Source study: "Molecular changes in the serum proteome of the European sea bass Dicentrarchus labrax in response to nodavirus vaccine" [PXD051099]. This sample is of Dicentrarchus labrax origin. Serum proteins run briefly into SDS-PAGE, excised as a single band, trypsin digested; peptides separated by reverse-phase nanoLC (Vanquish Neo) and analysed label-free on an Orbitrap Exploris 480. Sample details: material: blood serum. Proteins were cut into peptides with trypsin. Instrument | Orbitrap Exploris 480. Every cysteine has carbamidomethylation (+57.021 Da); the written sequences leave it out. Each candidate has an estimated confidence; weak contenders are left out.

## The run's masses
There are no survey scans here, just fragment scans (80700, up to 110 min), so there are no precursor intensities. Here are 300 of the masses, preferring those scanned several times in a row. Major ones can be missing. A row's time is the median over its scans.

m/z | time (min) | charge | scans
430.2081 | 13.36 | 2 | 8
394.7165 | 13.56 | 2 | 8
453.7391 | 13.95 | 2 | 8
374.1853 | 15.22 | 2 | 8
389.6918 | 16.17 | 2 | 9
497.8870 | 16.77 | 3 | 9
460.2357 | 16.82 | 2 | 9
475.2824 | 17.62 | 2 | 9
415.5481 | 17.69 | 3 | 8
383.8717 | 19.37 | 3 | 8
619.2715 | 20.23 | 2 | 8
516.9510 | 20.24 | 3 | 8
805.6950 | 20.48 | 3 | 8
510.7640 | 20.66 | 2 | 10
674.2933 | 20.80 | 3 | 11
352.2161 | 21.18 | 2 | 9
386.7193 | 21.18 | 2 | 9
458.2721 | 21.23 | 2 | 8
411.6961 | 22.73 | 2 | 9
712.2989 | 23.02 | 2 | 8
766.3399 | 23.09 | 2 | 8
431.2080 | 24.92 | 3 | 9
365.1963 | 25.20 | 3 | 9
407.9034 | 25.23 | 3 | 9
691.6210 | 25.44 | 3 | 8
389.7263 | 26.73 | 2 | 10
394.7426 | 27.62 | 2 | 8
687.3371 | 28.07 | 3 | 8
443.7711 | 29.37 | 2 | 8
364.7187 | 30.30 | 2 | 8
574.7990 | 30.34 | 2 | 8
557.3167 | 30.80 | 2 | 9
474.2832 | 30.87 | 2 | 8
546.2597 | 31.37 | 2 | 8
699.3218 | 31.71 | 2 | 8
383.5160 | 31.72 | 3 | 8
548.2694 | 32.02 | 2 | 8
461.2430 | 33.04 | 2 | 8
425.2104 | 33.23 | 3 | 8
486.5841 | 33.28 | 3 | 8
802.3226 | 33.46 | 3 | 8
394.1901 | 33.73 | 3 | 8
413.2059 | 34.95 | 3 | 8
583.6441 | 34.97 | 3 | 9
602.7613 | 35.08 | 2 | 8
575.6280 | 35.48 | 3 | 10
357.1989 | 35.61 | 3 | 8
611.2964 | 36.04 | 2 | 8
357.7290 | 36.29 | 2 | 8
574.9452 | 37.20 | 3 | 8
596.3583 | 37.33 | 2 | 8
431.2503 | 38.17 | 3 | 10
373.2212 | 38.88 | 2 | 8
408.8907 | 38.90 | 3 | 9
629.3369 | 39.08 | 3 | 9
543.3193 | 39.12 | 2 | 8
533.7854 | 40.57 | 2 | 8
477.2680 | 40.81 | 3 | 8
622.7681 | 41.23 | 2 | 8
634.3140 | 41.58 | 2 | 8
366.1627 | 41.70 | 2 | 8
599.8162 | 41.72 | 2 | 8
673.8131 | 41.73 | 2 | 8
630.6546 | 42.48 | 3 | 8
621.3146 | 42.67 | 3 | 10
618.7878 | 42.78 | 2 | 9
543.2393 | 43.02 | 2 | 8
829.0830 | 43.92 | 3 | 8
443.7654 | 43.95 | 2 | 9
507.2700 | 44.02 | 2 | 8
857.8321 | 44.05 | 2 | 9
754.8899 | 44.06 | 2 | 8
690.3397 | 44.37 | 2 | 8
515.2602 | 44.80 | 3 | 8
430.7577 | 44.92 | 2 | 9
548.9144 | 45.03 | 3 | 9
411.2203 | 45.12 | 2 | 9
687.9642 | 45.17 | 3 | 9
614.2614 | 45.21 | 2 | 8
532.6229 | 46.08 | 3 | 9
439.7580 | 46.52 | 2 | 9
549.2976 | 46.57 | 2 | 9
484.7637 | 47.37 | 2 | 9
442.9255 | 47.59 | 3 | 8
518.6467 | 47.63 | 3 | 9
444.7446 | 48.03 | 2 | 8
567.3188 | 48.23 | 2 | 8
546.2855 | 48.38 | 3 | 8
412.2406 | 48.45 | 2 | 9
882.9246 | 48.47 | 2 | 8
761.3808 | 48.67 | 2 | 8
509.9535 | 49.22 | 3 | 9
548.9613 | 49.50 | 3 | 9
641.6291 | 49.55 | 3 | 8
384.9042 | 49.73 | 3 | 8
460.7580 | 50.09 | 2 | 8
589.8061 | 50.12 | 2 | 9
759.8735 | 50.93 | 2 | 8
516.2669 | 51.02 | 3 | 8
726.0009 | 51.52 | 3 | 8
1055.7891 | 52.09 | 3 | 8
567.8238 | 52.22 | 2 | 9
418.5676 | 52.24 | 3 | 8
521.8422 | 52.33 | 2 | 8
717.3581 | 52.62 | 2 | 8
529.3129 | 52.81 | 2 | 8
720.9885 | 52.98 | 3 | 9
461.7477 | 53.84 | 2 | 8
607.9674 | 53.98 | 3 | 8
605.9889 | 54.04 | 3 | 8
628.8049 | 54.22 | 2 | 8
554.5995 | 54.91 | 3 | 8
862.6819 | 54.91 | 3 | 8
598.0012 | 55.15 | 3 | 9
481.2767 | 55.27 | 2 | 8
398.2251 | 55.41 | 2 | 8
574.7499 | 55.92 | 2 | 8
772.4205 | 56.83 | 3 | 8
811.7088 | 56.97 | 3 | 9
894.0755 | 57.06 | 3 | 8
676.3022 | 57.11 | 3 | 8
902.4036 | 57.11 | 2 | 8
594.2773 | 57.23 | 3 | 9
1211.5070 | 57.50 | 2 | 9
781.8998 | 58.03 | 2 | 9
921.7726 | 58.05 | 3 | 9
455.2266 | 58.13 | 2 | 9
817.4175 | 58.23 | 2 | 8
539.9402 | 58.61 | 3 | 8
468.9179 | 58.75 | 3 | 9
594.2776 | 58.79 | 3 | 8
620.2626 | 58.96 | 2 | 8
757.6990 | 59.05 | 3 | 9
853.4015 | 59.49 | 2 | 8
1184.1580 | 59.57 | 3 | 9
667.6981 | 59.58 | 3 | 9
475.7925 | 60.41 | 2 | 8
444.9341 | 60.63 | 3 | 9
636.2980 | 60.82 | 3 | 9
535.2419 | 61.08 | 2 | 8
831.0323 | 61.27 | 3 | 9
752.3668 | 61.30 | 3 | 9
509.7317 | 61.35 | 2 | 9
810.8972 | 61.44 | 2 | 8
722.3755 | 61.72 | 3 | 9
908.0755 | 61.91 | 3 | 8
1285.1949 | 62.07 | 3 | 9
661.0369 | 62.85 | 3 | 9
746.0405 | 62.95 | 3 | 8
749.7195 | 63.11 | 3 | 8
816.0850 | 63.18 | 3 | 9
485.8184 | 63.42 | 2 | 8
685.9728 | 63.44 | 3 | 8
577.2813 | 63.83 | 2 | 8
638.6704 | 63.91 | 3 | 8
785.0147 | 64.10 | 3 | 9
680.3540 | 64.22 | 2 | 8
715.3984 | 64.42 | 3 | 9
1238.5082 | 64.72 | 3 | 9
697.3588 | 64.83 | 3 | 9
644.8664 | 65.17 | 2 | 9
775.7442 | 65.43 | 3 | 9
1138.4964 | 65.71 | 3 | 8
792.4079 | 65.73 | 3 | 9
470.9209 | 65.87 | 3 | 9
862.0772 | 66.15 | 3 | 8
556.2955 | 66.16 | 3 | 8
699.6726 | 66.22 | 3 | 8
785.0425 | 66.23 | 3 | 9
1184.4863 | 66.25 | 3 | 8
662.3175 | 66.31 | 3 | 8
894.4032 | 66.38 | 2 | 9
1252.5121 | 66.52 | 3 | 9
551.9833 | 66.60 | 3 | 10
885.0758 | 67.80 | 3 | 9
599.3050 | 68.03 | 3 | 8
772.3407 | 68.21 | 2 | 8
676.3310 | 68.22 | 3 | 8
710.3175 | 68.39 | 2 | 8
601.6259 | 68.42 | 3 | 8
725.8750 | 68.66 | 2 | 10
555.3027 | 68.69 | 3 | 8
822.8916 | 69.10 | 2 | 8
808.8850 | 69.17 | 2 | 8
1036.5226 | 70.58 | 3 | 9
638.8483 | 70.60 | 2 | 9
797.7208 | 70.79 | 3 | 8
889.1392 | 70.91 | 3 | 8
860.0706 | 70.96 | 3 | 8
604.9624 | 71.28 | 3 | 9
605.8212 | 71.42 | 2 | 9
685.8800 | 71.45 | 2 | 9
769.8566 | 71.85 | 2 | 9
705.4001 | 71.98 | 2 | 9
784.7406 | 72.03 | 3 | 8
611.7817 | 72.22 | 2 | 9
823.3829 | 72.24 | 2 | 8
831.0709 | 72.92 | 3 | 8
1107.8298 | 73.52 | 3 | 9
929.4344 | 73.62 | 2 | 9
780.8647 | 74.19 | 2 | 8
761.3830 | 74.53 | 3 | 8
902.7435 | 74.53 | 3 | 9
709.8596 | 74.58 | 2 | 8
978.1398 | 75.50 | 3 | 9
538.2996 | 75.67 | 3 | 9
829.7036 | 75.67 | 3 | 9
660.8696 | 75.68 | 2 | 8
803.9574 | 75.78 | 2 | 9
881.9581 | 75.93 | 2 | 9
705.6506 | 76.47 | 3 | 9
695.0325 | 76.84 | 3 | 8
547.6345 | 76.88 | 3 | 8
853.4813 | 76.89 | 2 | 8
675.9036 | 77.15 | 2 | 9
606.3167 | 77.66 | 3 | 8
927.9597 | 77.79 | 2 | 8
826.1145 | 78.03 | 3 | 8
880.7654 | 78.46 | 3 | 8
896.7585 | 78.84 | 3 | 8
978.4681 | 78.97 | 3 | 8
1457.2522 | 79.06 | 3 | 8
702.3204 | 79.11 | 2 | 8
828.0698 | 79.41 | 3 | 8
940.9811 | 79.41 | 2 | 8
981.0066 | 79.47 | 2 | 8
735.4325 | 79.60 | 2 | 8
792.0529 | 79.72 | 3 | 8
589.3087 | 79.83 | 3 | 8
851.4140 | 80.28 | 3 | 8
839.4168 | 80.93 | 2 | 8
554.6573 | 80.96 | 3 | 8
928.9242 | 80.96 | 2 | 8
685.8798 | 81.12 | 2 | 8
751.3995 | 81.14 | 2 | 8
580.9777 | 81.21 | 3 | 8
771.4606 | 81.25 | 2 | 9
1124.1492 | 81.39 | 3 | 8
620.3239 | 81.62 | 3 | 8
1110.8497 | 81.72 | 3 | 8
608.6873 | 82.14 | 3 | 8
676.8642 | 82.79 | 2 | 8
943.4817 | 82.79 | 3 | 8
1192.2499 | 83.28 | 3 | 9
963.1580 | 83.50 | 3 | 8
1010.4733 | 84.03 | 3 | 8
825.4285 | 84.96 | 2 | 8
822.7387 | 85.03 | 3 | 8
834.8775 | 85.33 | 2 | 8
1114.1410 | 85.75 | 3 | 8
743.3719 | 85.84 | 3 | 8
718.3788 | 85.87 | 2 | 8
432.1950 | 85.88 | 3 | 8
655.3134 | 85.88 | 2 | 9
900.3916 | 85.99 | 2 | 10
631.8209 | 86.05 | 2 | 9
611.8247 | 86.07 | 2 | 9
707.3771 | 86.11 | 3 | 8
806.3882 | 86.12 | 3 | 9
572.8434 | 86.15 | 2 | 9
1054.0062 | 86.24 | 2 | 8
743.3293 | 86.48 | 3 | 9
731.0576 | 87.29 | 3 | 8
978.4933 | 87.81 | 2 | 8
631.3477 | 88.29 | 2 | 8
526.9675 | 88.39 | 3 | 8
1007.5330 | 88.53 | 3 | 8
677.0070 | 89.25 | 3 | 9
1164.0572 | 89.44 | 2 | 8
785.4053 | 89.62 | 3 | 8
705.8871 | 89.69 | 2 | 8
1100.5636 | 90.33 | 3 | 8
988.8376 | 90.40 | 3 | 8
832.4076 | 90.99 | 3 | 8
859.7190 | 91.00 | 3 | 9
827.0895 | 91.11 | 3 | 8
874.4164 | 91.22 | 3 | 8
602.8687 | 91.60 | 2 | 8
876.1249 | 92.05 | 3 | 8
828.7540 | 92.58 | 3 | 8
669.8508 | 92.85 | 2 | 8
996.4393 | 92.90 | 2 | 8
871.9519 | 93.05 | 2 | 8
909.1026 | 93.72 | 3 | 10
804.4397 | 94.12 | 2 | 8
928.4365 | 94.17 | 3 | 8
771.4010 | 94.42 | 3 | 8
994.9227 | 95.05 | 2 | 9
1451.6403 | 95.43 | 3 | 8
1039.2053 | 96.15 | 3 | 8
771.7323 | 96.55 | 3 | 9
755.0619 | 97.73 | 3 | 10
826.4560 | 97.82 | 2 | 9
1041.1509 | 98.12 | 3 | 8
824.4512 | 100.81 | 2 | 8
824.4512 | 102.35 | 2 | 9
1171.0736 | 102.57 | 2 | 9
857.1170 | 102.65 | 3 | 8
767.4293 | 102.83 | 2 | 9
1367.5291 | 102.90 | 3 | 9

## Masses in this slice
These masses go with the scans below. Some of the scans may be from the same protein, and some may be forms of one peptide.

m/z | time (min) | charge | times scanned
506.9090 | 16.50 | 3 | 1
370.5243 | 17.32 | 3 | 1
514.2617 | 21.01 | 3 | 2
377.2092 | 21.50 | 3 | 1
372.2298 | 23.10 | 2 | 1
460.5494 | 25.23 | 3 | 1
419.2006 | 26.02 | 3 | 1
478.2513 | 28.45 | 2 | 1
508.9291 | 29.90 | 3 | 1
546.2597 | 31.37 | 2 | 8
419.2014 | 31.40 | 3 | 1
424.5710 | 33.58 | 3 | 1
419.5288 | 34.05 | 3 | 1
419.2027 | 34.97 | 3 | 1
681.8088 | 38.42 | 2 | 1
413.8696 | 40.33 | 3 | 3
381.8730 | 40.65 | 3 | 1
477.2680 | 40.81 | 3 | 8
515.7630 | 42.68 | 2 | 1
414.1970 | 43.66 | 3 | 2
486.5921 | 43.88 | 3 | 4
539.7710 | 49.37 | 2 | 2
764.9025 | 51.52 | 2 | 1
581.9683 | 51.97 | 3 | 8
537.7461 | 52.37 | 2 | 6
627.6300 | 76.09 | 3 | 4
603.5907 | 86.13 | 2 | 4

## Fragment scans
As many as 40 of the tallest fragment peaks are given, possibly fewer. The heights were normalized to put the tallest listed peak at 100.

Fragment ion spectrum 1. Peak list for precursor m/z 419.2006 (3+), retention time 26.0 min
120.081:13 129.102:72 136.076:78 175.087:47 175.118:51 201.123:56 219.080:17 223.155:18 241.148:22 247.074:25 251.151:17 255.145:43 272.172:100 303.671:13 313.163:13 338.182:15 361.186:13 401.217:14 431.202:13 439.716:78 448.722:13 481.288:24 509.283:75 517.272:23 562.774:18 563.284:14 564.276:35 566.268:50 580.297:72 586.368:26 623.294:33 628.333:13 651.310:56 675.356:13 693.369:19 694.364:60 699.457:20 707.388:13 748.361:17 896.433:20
Labelled peaks: [(175.118, "y1 +R"), (338.182, "y2 +Y"), (566.268, "y4 +NN"), (694.364, "y5 +K"), (896.433, "y6 +W(ox)"), (448.722, "y6^2"), (562.774, "y8^2 +DL"), (247.074, "b2 +MD"), (219.080, "a2"), (136.076, "imm. Y")]
Possible peptides: {"MDLW(ox)KNNYR": "90%"}

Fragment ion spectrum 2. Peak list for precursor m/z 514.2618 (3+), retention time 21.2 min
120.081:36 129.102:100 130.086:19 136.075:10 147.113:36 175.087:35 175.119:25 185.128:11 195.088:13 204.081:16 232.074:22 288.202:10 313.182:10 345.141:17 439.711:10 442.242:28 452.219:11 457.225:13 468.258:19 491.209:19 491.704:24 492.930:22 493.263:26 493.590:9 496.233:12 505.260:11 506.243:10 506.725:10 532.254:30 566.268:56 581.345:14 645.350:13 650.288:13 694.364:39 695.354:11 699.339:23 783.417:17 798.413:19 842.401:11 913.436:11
Compared with scan 1, this peptide measures about 285.18 Da heavier. The peaks in common include that scan's y1, y4 and y5. Shifted by that mass: scan 1's b2 to 532.254 (b4 here).
Labelled peaks: [(175.119, "y1 +R"), (452.219, "y3 +NY"), (566.268, "y4 +N"), (694.364, "y5 +K"), (505.260, "y7^2 +LW(ox)"), (532.254, "b4"), (468.258, "b4-CH4SO"), (783.417, "b6-CH4SO"), (492.930, "precursor-CH4SO^3"), (136.075, "imm. Y"), (493.263, "precursor-CH4SO^3 isotope")]
Possible peptides: {"LRM(ox)DLW(ox)KNNYR": "75%"}

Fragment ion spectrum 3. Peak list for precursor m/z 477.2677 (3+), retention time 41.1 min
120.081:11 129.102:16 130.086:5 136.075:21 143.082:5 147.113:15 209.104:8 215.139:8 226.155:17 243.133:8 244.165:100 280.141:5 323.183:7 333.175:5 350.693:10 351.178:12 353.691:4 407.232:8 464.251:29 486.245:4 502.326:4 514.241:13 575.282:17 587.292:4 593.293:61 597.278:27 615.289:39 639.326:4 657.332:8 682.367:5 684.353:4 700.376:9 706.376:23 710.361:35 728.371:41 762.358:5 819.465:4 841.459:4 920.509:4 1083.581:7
Labelled peaks: none made
Possible peptides: unidentified

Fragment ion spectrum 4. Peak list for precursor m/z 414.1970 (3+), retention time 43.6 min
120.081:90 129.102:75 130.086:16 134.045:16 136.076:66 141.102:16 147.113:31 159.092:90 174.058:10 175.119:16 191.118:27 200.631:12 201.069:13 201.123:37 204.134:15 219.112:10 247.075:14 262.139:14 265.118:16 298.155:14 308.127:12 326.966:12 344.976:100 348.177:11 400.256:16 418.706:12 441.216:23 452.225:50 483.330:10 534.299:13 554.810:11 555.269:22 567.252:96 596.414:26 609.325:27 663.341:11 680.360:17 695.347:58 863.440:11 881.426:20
Compared with scan 1, this peptide measures about 15.01 Da lighter. Recurring here: that scan's b2 and y1. Shifted by that mass, divided by the ion's charge: scan 1's y6 to 881.426, y6^2 to 441.216, y8^2 to 555.269.
Labelled peaks: [(175.119, "y1 +R"), (452.225, "y3 +NY"), (567.252, "y4 +N(deam)"), (695.347, "y5 +K"), (348.177, "y5^2"), (881.426, "y6 +W"), (441.216, "y6^2"), (555.269, "y8^2 +DL"), (247.075, "b2 +MD"), (136.076, "imm. Y"), (159.092, "imm. W")]
Possible peptides: {"MDLWKN(deam)NYR": "99%"}

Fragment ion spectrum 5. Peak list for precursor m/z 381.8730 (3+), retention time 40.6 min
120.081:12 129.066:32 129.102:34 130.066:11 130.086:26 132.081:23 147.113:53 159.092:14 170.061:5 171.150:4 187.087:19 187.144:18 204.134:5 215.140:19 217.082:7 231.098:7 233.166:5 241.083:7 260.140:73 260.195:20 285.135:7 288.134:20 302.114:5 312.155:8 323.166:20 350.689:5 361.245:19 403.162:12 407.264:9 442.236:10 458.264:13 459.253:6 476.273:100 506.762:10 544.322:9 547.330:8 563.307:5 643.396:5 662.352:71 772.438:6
Labelled peaks: [(147.113, "y1 +K"), (260.195, "y2 +L"), (407.264, "y3 +F"), (204.134, "y3^2"), (544.322, "y4 +H"), (643.396, "y5 +V"), (772.438, "y6 +E"), (129.102, "y1-H2O"), (130.086, "y1-NH3"), (442.236, "y7-H2O^2"), (506.762, "y8-H2O^2"), (215.140, "a2"), (120.081, "imm. F")]
Possible peptides: {"LEEEVHFLK": "99%"}

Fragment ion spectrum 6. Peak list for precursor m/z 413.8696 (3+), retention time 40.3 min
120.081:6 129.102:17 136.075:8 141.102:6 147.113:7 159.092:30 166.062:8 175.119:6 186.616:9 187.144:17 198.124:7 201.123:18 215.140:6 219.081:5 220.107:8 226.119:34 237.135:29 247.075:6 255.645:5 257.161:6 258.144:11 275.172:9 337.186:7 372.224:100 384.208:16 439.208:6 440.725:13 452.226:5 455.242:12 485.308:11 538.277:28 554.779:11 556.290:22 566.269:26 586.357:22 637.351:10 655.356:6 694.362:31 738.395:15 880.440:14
Relative to scan 4, this peptide measures about 0.98 Da lighter. The peaks in common include scan 4's b2, y1 and y3. Moved by the same mass, divided by the ion's charge: that scan's y4 to 566.269, y5 to 694.362, y6 to 880.440, y6^2 to 440.725, y8^2 to 554.779.
Labelled peaks: [(175.119, "y1 +R"), (452.226, "y3 +NY"), (566.269, "y4 +N"), (694.362, "y5 +K"), (880.440, "y6 +W"), (440.725, "y6^2"), (554.779, "y8^2 +DL"), (247.075, "b2 +MD"), (219.081, "a2"), (136.075, "imm. Y"), (159.092, "imm. W")]
Possible peptides: {"MDLWKNNYR": "99%"}
Looks chimeric with: VHFATVTLPQK (3+), giving y1 147.113, b2 237.135, y2 275.172, y3 372.224, b4 455.242, y4 485.308, b5 556.290, y5 586.357, b6 655.356

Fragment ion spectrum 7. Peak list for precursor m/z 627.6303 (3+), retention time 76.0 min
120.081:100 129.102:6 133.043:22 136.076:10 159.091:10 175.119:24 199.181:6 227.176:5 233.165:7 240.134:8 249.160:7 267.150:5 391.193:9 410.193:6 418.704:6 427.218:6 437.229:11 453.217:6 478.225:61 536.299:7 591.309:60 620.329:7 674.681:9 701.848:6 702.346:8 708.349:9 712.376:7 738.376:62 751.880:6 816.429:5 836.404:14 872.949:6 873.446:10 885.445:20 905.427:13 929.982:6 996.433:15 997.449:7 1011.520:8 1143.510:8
Labelled peaks: [(175.119, "y1 +R"), (391.193, "y3 +TD"), (478.225, "y4 +S"), (591.309, "y5 +L"), (738.376, "y6 +F"), (885.445, "y7 +F"), (437.229, "b3 +WLH"), (536.299, "b4 +V"), (708.349, "b6 +GD"), (836.404, "b7 +Q"), (418.704, "b7^2"), (996.433, "b8 +C"), (1143.510, "b9 +F"), (410.193, "b7-NH3^2"), (120.081, "imm. F"), (133.043, "imm. C(cam)"), (159.091, "imm. W")]
Possible peptides: {"WLHVGDQCFFLSTDR": "99%"}

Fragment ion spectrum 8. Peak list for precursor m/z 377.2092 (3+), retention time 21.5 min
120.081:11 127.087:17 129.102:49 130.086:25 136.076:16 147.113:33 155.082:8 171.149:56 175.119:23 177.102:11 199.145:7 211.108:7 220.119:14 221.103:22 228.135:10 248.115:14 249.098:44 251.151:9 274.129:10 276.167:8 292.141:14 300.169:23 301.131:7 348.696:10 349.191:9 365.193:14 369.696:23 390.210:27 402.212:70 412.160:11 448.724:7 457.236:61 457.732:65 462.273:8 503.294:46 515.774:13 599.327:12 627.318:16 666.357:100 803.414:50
Labelled peaks: [(175.119, "y1 +R"), (276.167, "y2 +T"), (390.210, "y3 +N"), (503.294, "y4 +L"), (666.357, "y5 +Y"), (803.414, "y6 +H"), (402.212, "y6^2"), (515.774, "y8^2 +VQ"), (199.145, "b2 +VV"), (457.236, "y7-H2O^2"), (457.732, "y7-NH3^2"), (171.149, "a2"), (228.135, "int VQ"), (301.131, "int HY"), (365.193, "int VQH"), (136.076, "imm. Y")]
Possible peptides: {"VVQHYLNTR": "99%"}

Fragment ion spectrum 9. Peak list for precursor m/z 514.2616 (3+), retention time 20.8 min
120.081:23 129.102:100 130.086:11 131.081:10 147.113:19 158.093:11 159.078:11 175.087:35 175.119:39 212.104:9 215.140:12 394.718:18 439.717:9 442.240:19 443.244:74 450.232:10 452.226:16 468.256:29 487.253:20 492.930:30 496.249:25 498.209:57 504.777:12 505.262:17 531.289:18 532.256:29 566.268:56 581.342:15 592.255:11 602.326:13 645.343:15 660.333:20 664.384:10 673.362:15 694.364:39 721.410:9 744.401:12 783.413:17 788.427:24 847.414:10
Relative to scan 1, this peptide measures about 285.18 Da heavier. The peaks in common include scan 1's y1, y4 and y5. Shifted by that mass: that scan's b2 to 532.256 (b4 here).
Labelled peaks: [(175.119, "y1 +R"), (452.226, "y3 +NY"), (566.268, "y4 +N"), (694.364, "y5 +K"), (505.262, "y7^2 +LW(ox)"), (532.256, "b4"), (645.343, "b5 +L"), (847.414, "b6 +W(ox)"), (158.093, "y1-NH3"), (468.256, "b4-CH4SO"), (581.342, "b5-CH4SO"), (783.413, "b6-CH4SO"), (492.930, "precursor-CH4SO^3")]
Possible peptides: {"LRM(ox)DLW(ox)KNNYR": "90%"}

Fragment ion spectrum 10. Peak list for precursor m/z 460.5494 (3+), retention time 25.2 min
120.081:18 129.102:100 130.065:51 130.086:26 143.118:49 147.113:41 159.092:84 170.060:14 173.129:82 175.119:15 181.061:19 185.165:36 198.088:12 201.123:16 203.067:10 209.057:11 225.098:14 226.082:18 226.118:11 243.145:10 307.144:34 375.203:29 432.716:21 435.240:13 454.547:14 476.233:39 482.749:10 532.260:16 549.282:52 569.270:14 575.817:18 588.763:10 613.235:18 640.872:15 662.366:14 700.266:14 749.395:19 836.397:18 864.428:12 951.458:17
Labelled peaks: [(147.113, "y1 +K"), (307.144, "y2 +C"), (435.240, "y3 +K"), (549.282, "y4 +N"), (662.366, "y5 +I"), (749.395, "y6 +S"), (375.203, "y6^2"), (864.428, "y7 +D"), (432.716, "y7^2"), (951.458, "y8 +S"), (476.233, "y8^2"), (569.270, "y9^2 +W"), (129.102, "y1-H2O"), (130.086, "y1-NH3"), (532.260, "y4-NH3"), (225.098, "b2-H2O"), (226.082, "b2-NH3"), (613.235, "b5-H2O"), (700.266, "b6-H2O"), (454.547, "precursor-H2O^3"), (173.129, "int SI-CO"), (201.123, "int SI"), (203.067, "int SD"), (243.145, "int NK"), (159.092, "imm. W")]
Possible peptides: {"QNWSDSINKCK": "99%"}

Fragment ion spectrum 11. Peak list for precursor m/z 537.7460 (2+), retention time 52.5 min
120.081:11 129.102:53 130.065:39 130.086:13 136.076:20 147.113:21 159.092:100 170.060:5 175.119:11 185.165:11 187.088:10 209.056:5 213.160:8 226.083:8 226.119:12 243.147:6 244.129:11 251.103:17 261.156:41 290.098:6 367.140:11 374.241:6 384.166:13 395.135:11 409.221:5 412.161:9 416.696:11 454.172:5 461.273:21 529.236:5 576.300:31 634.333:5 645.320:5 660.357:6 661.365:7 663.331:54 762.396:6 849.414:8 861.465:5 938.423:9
Labelled peaks: [(147.113, "y1 +K"), (261.156, "y2 +N"), (374.241, "y3 +I"), (461.273, "y4 +S"), (576.300, "y5 +D"), (663.331, "y6 +S"), (849.414, "y7 +W"), (226.083, "b2 +(pyro)-QN"), (412.161, "b3 +W"), (129.102, "y1-H2O"), (130.086, "y1-NH3"), (243.147, "y2-H2O"), (244.129, "y2-NH3"), (645.320, "y6-H2O"), (416.696, "y7-NH3^2"), (209.056, "b2-NH3"), (395.135, "b3-NH3"), (384.166, "a3"), (529.236, "precursor-NH3^2"), (290.098, "int SDS"), (159.092, "imm. W")]
Possible peptides: {"(pyro)-QNWSDSINK": "99%"}

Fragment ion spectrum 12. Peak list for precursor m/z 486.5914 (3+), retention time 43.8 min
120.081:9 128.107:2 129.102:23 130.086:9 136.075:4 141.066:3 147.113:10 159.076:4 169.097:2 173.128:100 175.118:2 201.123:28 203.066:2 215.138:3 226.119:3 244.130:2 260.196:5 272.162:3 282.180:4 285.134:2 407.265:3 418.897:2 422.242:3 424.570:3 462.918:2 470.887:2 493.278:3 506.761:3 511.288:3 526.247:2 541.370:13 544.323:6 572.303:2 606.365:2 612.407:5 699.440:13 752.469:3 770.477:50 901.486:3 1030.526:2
Against scan 5, this peptide measures about 314.16 Da heavier. The peaks in common include scan 5's y1, y2, y3 and y4.
Labelled peaks: [(147.113, "y1 +K"), (260.196, "y2 +L"), (407.265, "y3 +F"), (544.323, "y4 +H"), (901.486, "y7 +EEV"), (1030.526, "y8 +E"), (572.303, "y9^2 +L"), (424.570, "y10^3 +K"), (526.247, "b9^2"), (129.102, "y1-H2O"), (130.086, "y1-NH3"), (506.761, "y8-H2O^2"), (159.076, "a2"), (120.081, "imm. F")]
Possible peptides: {"ADKLEEEVHFLK": "99%"}

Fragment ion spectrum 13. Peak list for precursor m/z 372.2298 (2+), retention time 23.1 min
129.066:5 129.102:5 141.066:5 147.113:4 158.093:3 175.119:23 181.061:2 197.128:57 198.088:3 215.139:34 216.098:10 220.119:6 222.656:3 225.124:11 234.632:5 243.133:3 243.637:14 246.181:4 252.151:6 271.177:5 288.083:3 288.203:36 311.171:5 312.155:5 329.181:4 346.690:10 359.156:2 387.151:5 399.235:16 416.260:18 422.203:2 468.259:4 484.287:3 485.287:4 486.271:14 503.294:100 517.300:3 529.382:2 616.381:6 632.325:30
Labelled peaks: [(175.119, "y1 +R"), (288.203, "y2 +L"), (399.235, "b5"), (158.093, "y1-NH3"), (271.177, "y2-NH3"), (220.119, "b6-NH3^2")]
Possible peptides: {"VKGGGGLR": "40%"}

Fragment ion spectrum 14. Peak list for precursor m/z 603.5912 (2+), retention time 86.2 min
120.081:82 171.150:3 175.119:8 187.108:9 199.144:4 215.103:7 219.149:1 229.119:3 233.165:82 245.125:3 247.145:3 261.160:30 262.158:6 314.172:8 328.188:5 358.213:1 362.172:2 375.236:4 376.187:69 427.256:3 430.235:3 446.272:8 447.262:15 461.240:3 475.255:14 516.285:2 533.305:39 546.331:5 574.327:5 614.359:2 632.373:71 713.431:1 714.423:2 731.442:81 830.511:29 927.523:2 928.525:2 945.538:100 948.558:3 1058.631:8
Labelled peaks: none made
Possible peptides: unassigned
Several fragments fit a peptide of similar m/z: FLDVVVSALSR (2+), giving y1 175.119, b2 261.160, y3 375.236, b3 376.187, y4 446.272, b4 475.255, y5 533.305, b5 574.327, y6 632.373, y7 731.442, y8 830.511, y9 945.538

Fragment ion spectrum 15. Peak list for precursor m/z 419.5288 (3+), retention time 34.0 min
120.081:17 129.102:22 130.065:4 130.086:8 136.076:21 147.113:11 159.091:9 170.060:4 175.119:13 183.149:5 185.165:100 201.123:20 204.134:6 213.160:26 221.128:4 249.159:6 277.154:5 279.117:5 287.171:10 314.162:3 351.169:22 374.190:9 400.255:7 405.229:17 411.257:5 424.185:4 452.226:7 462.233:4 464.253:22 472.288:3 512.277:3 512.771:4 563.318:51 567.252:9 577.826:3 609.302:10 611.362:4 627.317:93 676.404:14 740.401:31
Labelled peaks: [(175.119, "y1 +R"), (452.226, "y3 +NY"), (567.252, "y4 +N(deam)"), (136.076, "imm. Y"), (159.091, "imm. W")]
Possible peptides: {"M(ox)DLWKN(deam)NYR": "15%", "MDLW(ox)KN(deam)NYR": "15%"}
Too few site-determining ions to place the modification firmly.

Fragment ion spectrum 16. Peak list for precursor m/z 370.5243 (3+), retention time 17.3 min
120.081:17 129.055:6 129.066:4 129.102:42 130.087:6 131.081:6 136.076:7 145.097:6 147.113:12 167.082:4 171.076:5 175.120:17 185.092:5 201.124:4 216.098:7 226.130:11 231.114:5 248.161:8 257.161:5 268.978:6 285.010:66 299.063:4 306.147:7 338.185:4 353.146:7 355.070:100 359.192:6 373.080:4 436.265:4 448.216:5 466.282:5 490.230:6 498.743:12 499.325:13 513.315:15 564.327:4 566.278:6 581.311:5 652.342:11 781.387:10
Labelled peaks: [(175.120, "y1 +R"), (338.185, "y2 +Y"), (466.282, "y3 +K"), (581.311, "y4 +D"), (652.342, "y5 +A"), (781.387, "y6 +E"), (448.216, "y7^2 +N"), (498.743, "y8^2 +T"), (490.230, "y8-NH3^2"), (136.076, "imm. Y")]
Possible peptides: {"ITNEADKYR": "99%"}

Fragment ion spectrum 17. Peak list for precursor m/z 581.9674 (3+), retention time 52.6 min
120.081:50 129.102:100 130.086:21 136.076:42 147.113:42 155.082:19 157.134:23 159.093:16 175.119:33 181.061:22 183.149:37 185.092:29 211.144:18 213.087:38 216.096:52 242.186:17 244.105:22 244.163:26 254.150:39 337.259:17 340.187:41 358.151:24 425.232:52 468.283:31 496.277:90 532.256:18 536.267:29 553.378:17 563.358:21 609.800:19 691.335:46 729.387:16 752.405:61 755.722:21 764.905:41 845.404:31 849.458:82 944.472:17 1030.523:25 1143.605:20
Labelled peaks: [(147.113, "y1 +K"), (1030.523, "y8"), (1143.605, "y9 +L"), (729.387, "y12^2 +ADK"), (764.905, "y13^2 +A"), (216.096, "b2 +SQ"), (129.102, "y1-H2O"), (130.086, "y1-NH3"), (242.186, "y2-H2O"), (120.081, "imm. F")]
Possible peptides: {"SQAADKLEEEVHFLK": "90%"}

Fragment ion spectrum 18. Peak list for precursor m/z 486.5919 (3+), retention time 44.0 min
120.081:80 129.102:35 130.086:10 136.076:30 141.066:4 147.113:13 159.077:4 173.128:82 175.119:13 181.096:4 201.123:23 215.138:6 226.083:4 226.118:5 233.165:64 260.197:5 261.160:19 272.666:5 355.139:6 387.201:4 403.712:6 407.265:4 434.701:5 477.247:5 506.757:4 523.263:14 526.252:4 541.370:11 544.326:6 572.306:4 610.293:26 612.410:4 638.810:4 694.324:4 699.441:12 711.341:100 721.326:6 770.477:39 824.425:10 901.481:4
Same precursor as scan 12 and at about the same time. The peaks in common include that scan's b9^2, y1, y2, y3, y4, y7 and y9^2.
Labelled peaks: [(147.113, "y1 +K"), (260.197, "y2 +L"), (407.265, "y3 +F"), (544.326, "y4 +H"), (272.666, "y4^2"), (901.481, "y7 +EEV"), (572.306, "y9^2 +LE"), (526.252, "b9^2"), (129.102, "y1-H2O"), (130.086, "y1-NH3"), (506.757, "y8-H2O^2"), (159.077, "a2"), (120.081, "imm. F")]
Possible peptides: {"ADKLEEEVHFLK": "95%"}

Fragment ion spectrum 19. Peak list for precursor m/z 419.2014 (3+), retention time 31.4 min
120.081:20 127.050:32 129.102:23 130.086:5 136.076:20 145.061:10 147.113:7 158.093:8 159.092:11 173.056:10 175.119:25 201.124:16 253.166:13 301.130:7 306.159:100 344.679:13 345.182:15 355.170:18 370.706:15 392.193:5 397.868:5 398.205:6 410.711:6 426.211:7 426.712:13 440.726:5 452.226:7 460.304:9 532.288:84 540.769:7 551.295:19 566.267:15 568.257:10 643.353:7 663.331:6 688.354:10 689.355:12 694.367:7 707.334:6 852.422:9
Same precursor as scan 1, but 5 min later. A modification may sit on another residue here, which would move the fragments between the two sites. Recurring here: scan 1's y1, y4 and y5.
Labelled peaks: [(175.119, "y1 +R"), (452.226, "y3 +NY"), (566.267, "y4 +N"), (694.367, "y5 +K"), (440.726, "y6^2 +W"), (158.093, "y1-NH3"), (397.868, "precursor-CH4SO^3"), (136.076, "imm. Y"), (159.092, "imm. W"), (398.205, "precursor-CH4SO^3 isotope")]
Possible peptides: {"M(ox)DLWKNNYR": "99%"}

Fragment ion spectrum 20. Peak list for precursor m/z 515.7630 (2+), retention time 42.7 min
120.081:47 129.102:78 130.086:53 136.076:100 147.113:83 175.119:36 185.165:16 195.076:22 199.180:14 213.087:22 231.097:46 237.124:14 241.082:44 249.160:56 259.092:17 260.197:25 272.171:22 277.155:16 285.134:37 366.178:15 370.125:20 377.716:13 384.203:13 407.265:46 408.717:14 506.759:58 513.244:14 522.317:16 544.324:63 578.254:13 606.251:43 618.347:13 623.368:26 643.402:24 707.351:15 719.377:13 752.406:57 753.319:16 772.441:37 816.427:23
Relative to scan 5, this peptide measures about 113.09 Da lighter. Recurring here: scan 5's y1, y2, y3, y4 and y6.
Labelled peaks: [(147.113, "y1 +K"), (260.197, "y2 +L"), (407.265, "y3 +F"), (544.324, "y4 +H"), (772.441, "y6 +EV"), (259.092, "b2 +EE"), (129.102, "y1-H2O"), (130.086, "y1-NH3"), (377.716, "y6-H2O^2"), (241.082, "b2-H2O"), (370.125, "b3-H2O"), (606.251, "b5-H2O"), (753.319, "b6-H2O"), (231.097, "a2"), (506.759, "precursor-H2O^2"), (285.134, "int HF"), (366.178, "int EVH"), (384.203, "int VHF"), (513.244, "int EVHF"), (120.081, "imm. F")]
Possible peptides: {"EEEVHFLK": "99%"}

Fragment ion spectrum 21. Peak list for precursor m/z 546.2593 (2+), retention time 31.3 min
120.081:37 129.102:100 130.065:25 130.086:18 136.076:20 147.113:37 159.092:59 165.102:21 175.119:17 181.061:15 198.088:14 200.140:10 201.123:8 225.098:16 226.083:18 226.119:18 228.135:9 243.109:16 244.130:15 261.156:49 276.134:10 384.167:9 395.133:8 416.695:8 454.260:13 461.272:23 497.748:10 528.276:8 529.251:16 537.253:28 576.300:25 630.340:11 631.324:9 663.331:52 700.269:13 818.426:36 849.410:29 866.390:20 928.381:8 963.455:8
Compared with scan 11, the neutral mass is about 17.03 Da heavier. Recurring here: that scan's y1, y2, y4, y5, y6 and y7. Moved by the same mass: that scan's b2 to 243.109.
Labelled peaks: [(147.113, "y1 +K"), (261.156, "y2 +N"), (461.272, "y4 +SI"), (576.300, "y5 +D"), (663.331, "y6 +S"), (849.410, "y7 +W"), (963.455, "y8 +N"), (243.109, "b2 +QN"), (129.102, "y1-H2O"), (130.086, "y1-NH3"), (244.130, "y2-NH3"), (416.695, "y7-NH3^2"), (225.098, "b2-H2O"), (226.083, "b2-NH3"), (700.269, "b6-H2O"), (928.381, "b8-NH3"), (537.253, "precursor-H2O^2"), (200.140, "int IN-CO"), (201.123, "int SI"), (228.135, "int IN"), (159.092, "imm. W")]
Possible peptides: {"QNWSDSINK": "99%"}

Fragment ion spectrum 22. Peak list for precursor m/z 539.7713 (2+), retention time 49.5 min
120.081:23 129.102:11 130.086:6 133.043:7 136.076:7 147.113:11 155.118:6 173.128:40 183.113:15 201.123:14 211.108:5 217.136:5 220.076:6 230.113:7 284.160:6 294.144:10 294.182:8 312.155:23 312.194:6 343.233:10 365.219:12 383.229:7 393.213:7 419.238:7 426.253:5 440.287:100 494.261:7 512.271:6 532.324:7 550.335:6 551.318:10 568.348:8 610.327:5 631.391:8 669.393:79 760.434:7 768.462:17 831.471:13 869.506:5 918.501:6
Labelled peaks: [(419.238, "y3 +FPR"), (532.324, "y4 +L"), (631.391, "y5 +V"), (760.434, "y6 +E"), (831.471, "y7 +A"), (918.501, "y8 +S"), (133.043, "a1"), (220.076, "a2"), (120.081, "imm. F")]
Possible peptides: {"CSAEVLFPR": "99%"}

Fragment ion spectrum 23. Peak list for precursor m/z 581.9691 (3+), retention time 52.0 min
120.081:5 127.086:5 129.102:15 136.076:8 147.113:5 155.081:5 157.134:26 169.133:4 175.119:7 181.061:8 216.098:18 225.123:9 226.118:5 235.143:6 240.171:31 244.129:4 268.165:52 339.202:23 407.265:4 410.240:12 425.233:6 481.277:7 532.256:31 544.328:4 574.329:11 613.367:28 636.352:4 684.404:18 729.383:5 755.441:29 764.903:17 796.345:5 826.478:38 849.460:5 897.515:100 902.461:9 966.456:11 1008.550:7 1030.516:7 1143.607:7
The same precursor as scan 17. The peaks in common include scan 17's b2, y1, y8, y9, y12^2 and y13^2.
Labelled peaks: [(147.113, "y1 +K"), (407.265, "y3 +FL"), (544.328, "y4 +H"), (1030.516, "y8"), (1143.607, "y9 +L"), (636.352, "y10^2 +K"), (729.383, "y12^2 +AD"), (764.903, "y13^2 +A"), (216.098, "b2 +SQ"), (129.102, "y1-H2O"), (120.081, "imm. F")]
Possible peptides: {"SQAADKLEEEVHFLK": "90%"}

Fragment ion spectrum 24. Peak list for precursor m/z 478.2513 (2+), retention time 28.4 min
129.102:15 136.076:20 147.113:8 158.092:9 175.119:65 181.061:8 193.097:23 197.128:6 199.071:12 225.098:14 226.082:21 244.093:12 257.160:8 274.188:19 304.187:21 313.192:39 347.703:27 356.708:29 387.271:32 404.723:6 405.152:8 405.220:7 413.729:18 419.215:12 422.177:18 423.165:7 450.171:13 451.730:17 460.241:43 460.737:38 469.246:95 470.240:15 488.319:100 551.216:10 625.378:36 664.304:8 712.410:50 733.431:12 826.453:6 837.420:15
Labelled peaks: [(175.119, "y1 +R"), (274.188, "y2 +V"), (387.271, "y3 +L"), (226.082, "b2 +(pyro)-QN"), (158.092, "y1-NH3"), (257.160, "y2-NH3"), (712.410, "y6-H2O"), (356.708, "y6-H2O^2"), (826.453, "y7-H2O"), (413.729, "y7-H2O^2"), (551.216, "b5-H2O"), (664.304, "b6-H2O"), (469.246, "precursor-H2O^2")]
Possible peptides: {"(pyro)-QNQQSLVR": "60%"}

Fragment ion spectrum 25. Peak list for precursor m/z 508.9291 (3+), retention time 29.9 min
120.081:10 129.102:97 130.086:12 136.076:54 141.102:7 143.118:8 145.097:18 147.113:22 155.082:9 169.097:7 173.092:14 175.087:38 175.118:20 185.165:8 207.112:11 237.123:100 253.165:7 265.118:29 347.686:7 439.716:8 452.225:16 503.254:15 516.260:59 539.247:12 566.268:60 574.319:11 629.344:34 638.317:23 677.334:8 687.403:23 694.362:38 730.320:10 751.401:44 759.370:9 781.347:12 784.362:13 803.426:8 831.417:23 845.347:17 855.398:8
Against scan 9, the neutral mass is about 16.00 Da lighter. The peaks in common include scan 9's y1, y3, y4 and y5. Moved by the same mass: scan 9's b4 to 516.260, b5 to 629.344, b6 to 831.417.
Labelled peaks: [(175.118, "y1 +R"), (452.225, "y3 +NY"), (566.268, "y4 +N"), (694.362, "y5 +K"), (347.686, "y5^2"), (516.260, "b4"), (629.344, "b5 +L"), (831.417, "b6 +W(ox)"), (677.334, "y5-NH3"), (253.165, "b2-NH3"), (803.426, "a6"), (503.254, "precursor-NH3^3"), (136.076, "imm. Y")]
Possible peptides: {"LRMDLW(ox)KNNYR": "95%", "LRM(ox)DLWKNNYR": "5%"}
Too few site-determining ions to place the modification firmly.

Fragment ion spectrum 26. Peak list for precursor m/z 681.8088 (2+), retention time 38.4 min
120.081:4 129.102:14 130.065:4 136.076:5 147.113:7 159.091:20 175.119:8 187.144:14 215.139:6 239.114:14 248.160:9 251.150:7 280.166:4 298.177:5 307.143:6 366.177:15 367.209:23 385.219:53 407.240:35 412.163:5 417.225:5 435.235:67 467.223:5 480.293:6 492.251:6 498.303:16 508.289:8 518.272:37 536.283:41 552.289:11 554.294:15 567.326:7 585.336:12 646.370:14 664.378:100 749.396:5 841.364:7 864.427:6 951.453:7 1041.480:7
Compared with scan 10, the neutral mass is about 17.02 Da lighter. Shared peaks include that scan's y1, y2, y3, y6, y7 and y8.
Labelled peaks: [(147.113, "y1 +K"), (307.143, "y2 +C"), (435.235, "y3 +K"), (749.396, "y6 +SIN"), (864.427, "y7 +D"), (951.453, "y8 +S"), (412.163, "b3 +(pyro)-QNW"), (129.102, "y1-H2O"), (417.225, "y3-H2O"), (467.223, "y8-H2O^2"), (159.091, "imm. W")]
Possible peptides: {"(pyro)-QNWSDSINKCK": "99%"}

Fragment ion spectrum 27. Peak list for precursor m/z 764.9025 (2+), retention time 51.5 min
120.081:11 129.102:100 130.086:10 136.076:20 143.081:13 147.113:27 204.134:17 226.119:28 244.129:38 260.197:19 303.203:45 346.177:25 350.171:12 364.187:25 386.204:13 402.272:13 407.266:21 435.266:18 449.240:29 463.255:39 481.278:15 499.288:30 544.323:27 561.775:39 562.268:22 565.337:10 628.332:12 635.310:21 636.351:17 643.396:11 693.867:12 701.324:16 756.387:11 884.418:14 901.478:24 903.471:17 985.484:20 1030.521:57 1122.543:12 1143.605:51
Against scan 18, this peptide measures about 71.04 Da heavier. The peaks in common include that scan's y1, y2, y3, y4 and y7. Moved by the same mass, divided by the ion's charge: scan 18's b9^2 to 561.775 (b10^2 here).
Labelled peaks: [(147.113, "y1 +K"), (260.197, "y2 +L"), (407.266, "y3 +F"), (544.323, "y4 +H"), (643.396, "y5 +V"), (901.478, "y7 +EE"), (1030.521, "y8 +E"), (1143.605, "y9 +L"), (636.351, "y10^2 +K"), (693.867, "y11^2 +D"), (143.081, "b2 +AA"), (386.204, "b4 +DK"), (499.288, "b5 +L"), (628.332, "b6 +E"), (985.484, "b9 +EEV"), (1122.543, "b10 +H"), (561.775, "b10^2"), (635.310, "b11^2 +F"), (129.102, "y1-H2O"), (130.086, "y1-NH3"), (481.278, "b5-H2O"), (756.387, "precursor-NH3^2"), (244.129, "int DK"), (120.081, "imm. F")]
Possible peptides: {"AADKLEEEVHFLK": "99%"}

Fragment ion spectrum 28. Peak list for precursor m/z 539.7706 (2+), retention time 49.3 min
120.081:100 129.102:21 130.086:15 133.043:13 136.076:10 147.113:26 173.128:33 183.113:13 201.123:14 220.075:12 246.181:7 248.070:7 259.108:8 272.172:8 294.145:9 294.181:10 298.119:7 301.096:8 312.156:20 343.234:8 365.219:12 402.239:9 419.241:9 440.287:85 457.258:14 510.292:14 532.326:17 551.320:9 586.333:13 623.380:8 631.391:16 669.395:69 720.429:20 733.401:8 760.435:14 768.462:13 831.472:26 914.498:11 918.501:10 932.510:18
Same precursor as scan 22 and at about the same time. Recurring here: scan 22's y3, y4, y5, y6, y7 and y8.
Labelled peaks: [(272.172, "y2 +PR"), (419.241, "y3 +F"), (532.326, "y4 +L"), (631.391, "y5 +V"), (760.435, "y6 +E"), (831.472, "y7 +A"), (918.501, "y8 +S"), (248.070, "b2 +CS"), (301.096, "b3-H2O"), (133.043, "a1"), (220.075, "a2"), (120.081, "imm. F")]
Possible peptides: {"CSAEVLFPR": "99%"}

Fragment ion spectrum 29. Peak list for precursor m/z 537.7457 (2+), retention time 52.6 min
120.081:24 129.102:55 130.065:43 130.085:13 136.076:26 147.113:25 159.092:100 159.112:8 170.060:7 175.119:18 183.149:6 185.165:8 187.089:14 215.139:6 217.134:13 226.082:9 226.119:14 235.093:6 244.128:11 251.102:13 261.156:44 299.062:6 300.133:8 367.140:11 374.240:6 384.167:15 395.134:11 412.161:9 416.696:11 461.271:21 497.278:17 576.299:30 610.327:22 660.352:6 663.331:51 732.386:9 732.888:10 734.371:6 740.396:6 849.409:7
Same precursor as scan 11 and at about the same time. Shared peaks include that scan's b3, y1, y2, y3, y4, y5, y6 and y7.
Labelled peaks: [(147.113, "y1 +K"), (261.156, "y2 +N"), (374.240, "y3 +I"), (461.271, "y4 +S"), (576.299, "y5 +D"), (663.331, "y6 +S"), (849.409, "y7 +W"), (226.082, "b2 +(pyro)-QN"), (412.161, "b3 +W"), (129.102, "y1-H2O"), (130.085, "y1-NH3"), (244.128, "y2-NH3"), (416.696, "y7-NH3^2"), (395.134, "b3-NH3"), (384.167, "a3"), (159.092, "imm. W")]
Possible peptides: {"(pyro)-QNWSDSINK": "99%"}

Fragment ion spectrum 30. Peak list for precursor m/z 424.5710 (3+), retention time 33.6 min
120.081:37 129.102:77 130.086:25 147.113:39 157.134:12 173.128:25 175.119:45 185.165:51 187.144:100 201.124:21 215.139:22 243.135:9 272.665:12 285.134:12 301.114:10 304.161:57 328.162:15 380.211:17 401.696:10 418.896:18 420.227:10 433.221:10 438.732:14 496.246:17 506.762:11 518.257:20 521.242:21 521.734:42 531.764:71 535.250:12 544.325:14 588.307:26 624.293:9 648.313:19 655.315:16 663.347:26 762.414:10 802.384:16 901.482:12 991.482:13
Relative to scan 12, the neutral mass is about 186.06 Da lighter. Shared peaks include that scan's y1, y4 and y7. Shifted by that mass, divided by the ion's charge: scan 12's b9^2 to 433.221 (b7^2 here).
Labelled peaks: [(147.113, "y1 +K"), (544.325, "y4 +HFL"), (272.665, "y4^2"), (901.482, "y7 +EEV"), (433.221, "b7^2"), (506.762, "b8^2 +F"), (129.102, "y1-H2O"), (130.086, "y1-NH3"), (418.896, "precursor-NH3^3"), (120.081, "imm. F")]
Possible peptides: {"KLEEEVHFLK": "99%"}

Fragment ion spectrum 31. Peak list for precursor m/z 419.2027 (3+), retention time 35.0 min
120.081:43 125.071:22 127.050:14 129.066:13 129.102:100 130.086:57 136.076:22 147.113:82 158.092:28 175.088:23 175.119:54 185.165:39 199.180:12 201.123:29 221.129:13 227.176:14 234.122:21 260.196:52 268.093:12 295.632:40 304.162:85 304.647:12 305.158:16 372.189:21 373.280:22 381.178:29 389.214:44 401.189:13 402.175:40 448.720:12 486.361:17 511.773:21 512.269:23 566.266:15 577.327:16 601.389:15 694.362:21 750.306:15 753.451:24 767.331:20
Labelled peaks: [(175.119, "y1 +R"), (566.266, "y4 +NNY"), (694.362, "y5 +K"), (448.720, "y6^2 +W(ox)"), (158.092, "y1-NH3"), (136.076, "imm. Y")]
Possible peptides: {"MDLW(ox)KNNYR": "40%"}

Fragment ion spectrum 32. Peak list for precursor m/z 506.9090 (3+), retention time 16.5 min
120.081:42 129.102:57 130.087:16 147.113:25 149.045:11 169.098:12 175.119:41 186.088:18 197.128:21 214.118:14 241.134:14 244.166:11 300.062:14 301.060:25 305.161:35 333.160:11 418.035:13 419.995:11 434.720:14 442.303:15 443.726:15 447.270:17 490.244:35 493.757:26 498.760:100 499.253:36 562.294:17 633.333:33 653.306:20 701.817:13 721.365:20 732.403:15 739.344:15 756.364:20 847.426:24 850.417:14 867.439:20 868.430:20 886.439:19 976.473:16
Labelled peaks: [(147.113, "y1 +K"), (447.270, "y4 +SGR"), (562.294, "y5 +D"), (633.333, "y6 +A"), (732.403, "y7 +V"), (847.426, "y8 +D"), (976.473, "y9 +E"), (653.306, "y13^2"), (214.118, "b2 +VN"), (129.102, "y1-H2O"), (130.087, "y1-NH3"), (701.817, "y14-NH3^2")]
Possible peptides: {"VNSGNAEDVADSGRK": "99%"}

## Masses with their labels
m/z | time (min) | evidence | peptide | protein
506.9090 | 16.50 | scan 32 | VNSGNAEDVADSGRK | lxn
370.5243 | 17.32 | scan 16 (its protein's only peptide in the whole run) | ITNEADKYR | fgl1b (rests on one peptide)
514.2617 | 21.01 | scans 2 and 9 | LRM(ox)DLW(ox)KNNYR | C-type lectin domain-containing protein (A0A8C4DX03)
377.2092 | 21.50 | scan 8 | VVQHYLNTR | lxn
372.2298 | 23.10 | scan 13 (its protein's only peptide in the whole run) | VKGGGGLR (only a guess) | LMCD1, if the peptide is right (rests on one peptide)
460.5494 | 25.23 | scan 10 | QNWSDSINKCK | C-type lectin domain-containing protein (A0A8C4DX03)
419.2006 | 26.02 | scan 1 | MDLW(ox)KNNYR | C-type lectin domain-containing protein (A0A8C4DX03)
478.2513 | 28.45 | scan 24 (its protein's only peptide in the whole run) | (pyro)-QNQQSLVR (uncertain) | hps3, if the peptide is right (rests on one peptide)
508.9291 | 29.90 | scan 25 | LRMDLW(ox)KNNYR (site uncertain) | C-type lectin domain-containing protein (A0A8C4DX03)
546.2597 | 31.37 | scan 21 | QNWSDSINK | C-type lectin domain-containing protein (A0A8C4DX03)
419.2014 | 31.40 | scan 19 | M(ox)DLWKNNYR | C-type lectin domain-containing protein (A0A8C4DX03)
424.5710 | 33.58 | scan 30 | KLEEEVHFLK | C-type lectin domain-containing protein (A0A8C4DX03)
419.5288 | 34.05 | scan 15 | M(ox)DLWKN(deam)NYR (only a guess) | C-type lectin domain-containing protein (A0A8C4DX03), if the peptide is right
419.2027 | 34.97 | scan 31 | MDLW(ox)KNNYR (only a guess) | C-type lectin domain-containing protein (A0A8C4DX03), if the peptide is right
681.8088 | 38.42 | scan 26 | (pyro)-QNWSDSINKCK | C-type lectin domain-containing protein (A0A8C4DX03)
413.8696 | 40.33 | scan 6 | MDLWKNNYR | C-type lectin domain-containing protein (A0A8C4DX03)
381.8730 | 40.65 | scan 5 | LEEEVHFLK | C-type lectin domain-containing protein (A0A8C4DX03)
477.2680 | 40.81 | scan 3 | unassigned | -
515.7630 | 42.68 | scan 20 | EEEVHFLK | C-type lectin domain-containing protein (A0A8C4DX03)
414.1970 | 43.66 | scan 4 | MDLWKN(deam)NYR | C-type lectin domain-containing protein (A0A8C4DX03)
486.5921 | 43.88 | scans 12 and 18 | ADKLEEEVHFLK | C-type lectin domain-containing protein (A0A8C4DX03)
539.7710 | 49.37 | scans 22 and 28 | CSAEVLFPR | lxn
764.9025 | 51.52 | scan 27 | AADKLEEEVHFLK | C-type lectin domain-containing protein (A0A8C4DX03)
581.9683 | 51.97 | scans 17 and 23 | SQAADKLEEEVHFLK | C-type lectin domain-containing protein (A0A8C4DX03)
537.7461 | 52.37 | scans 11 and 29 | (pyro)-QNWSDSINK | C-type lectin domain-containing protein (A0A8C4DX03)
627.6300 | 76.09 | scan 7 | WLHVGDQCFFLSTDR | C-type lectin domain-containing protein (A0A8C4DX03)
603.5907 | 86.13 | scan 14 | unassigned | -

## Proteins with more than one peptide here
- Scans 1, 4, 5, 6, 7, 9, 10, 11, 12, 17, 18, 19, 20, 21, 23, 25, 26, 27, 29 and 30: 11 peptides of C-type lectin domain-containing protein (LOC127366840, A0A8C4DX03). These scans cover residues 28-53 and 80-105 of its 214 residues. Scans 2, 15 and 31 may belong here too.
- Scans 8, 22, 28 and 32: 3 peptides of Cystatin LXN-type domain-containing protein (lxn, A0A8C4DFK9). These scans cover residues 83-91, 104-118 and 136-144 of its 295 residues.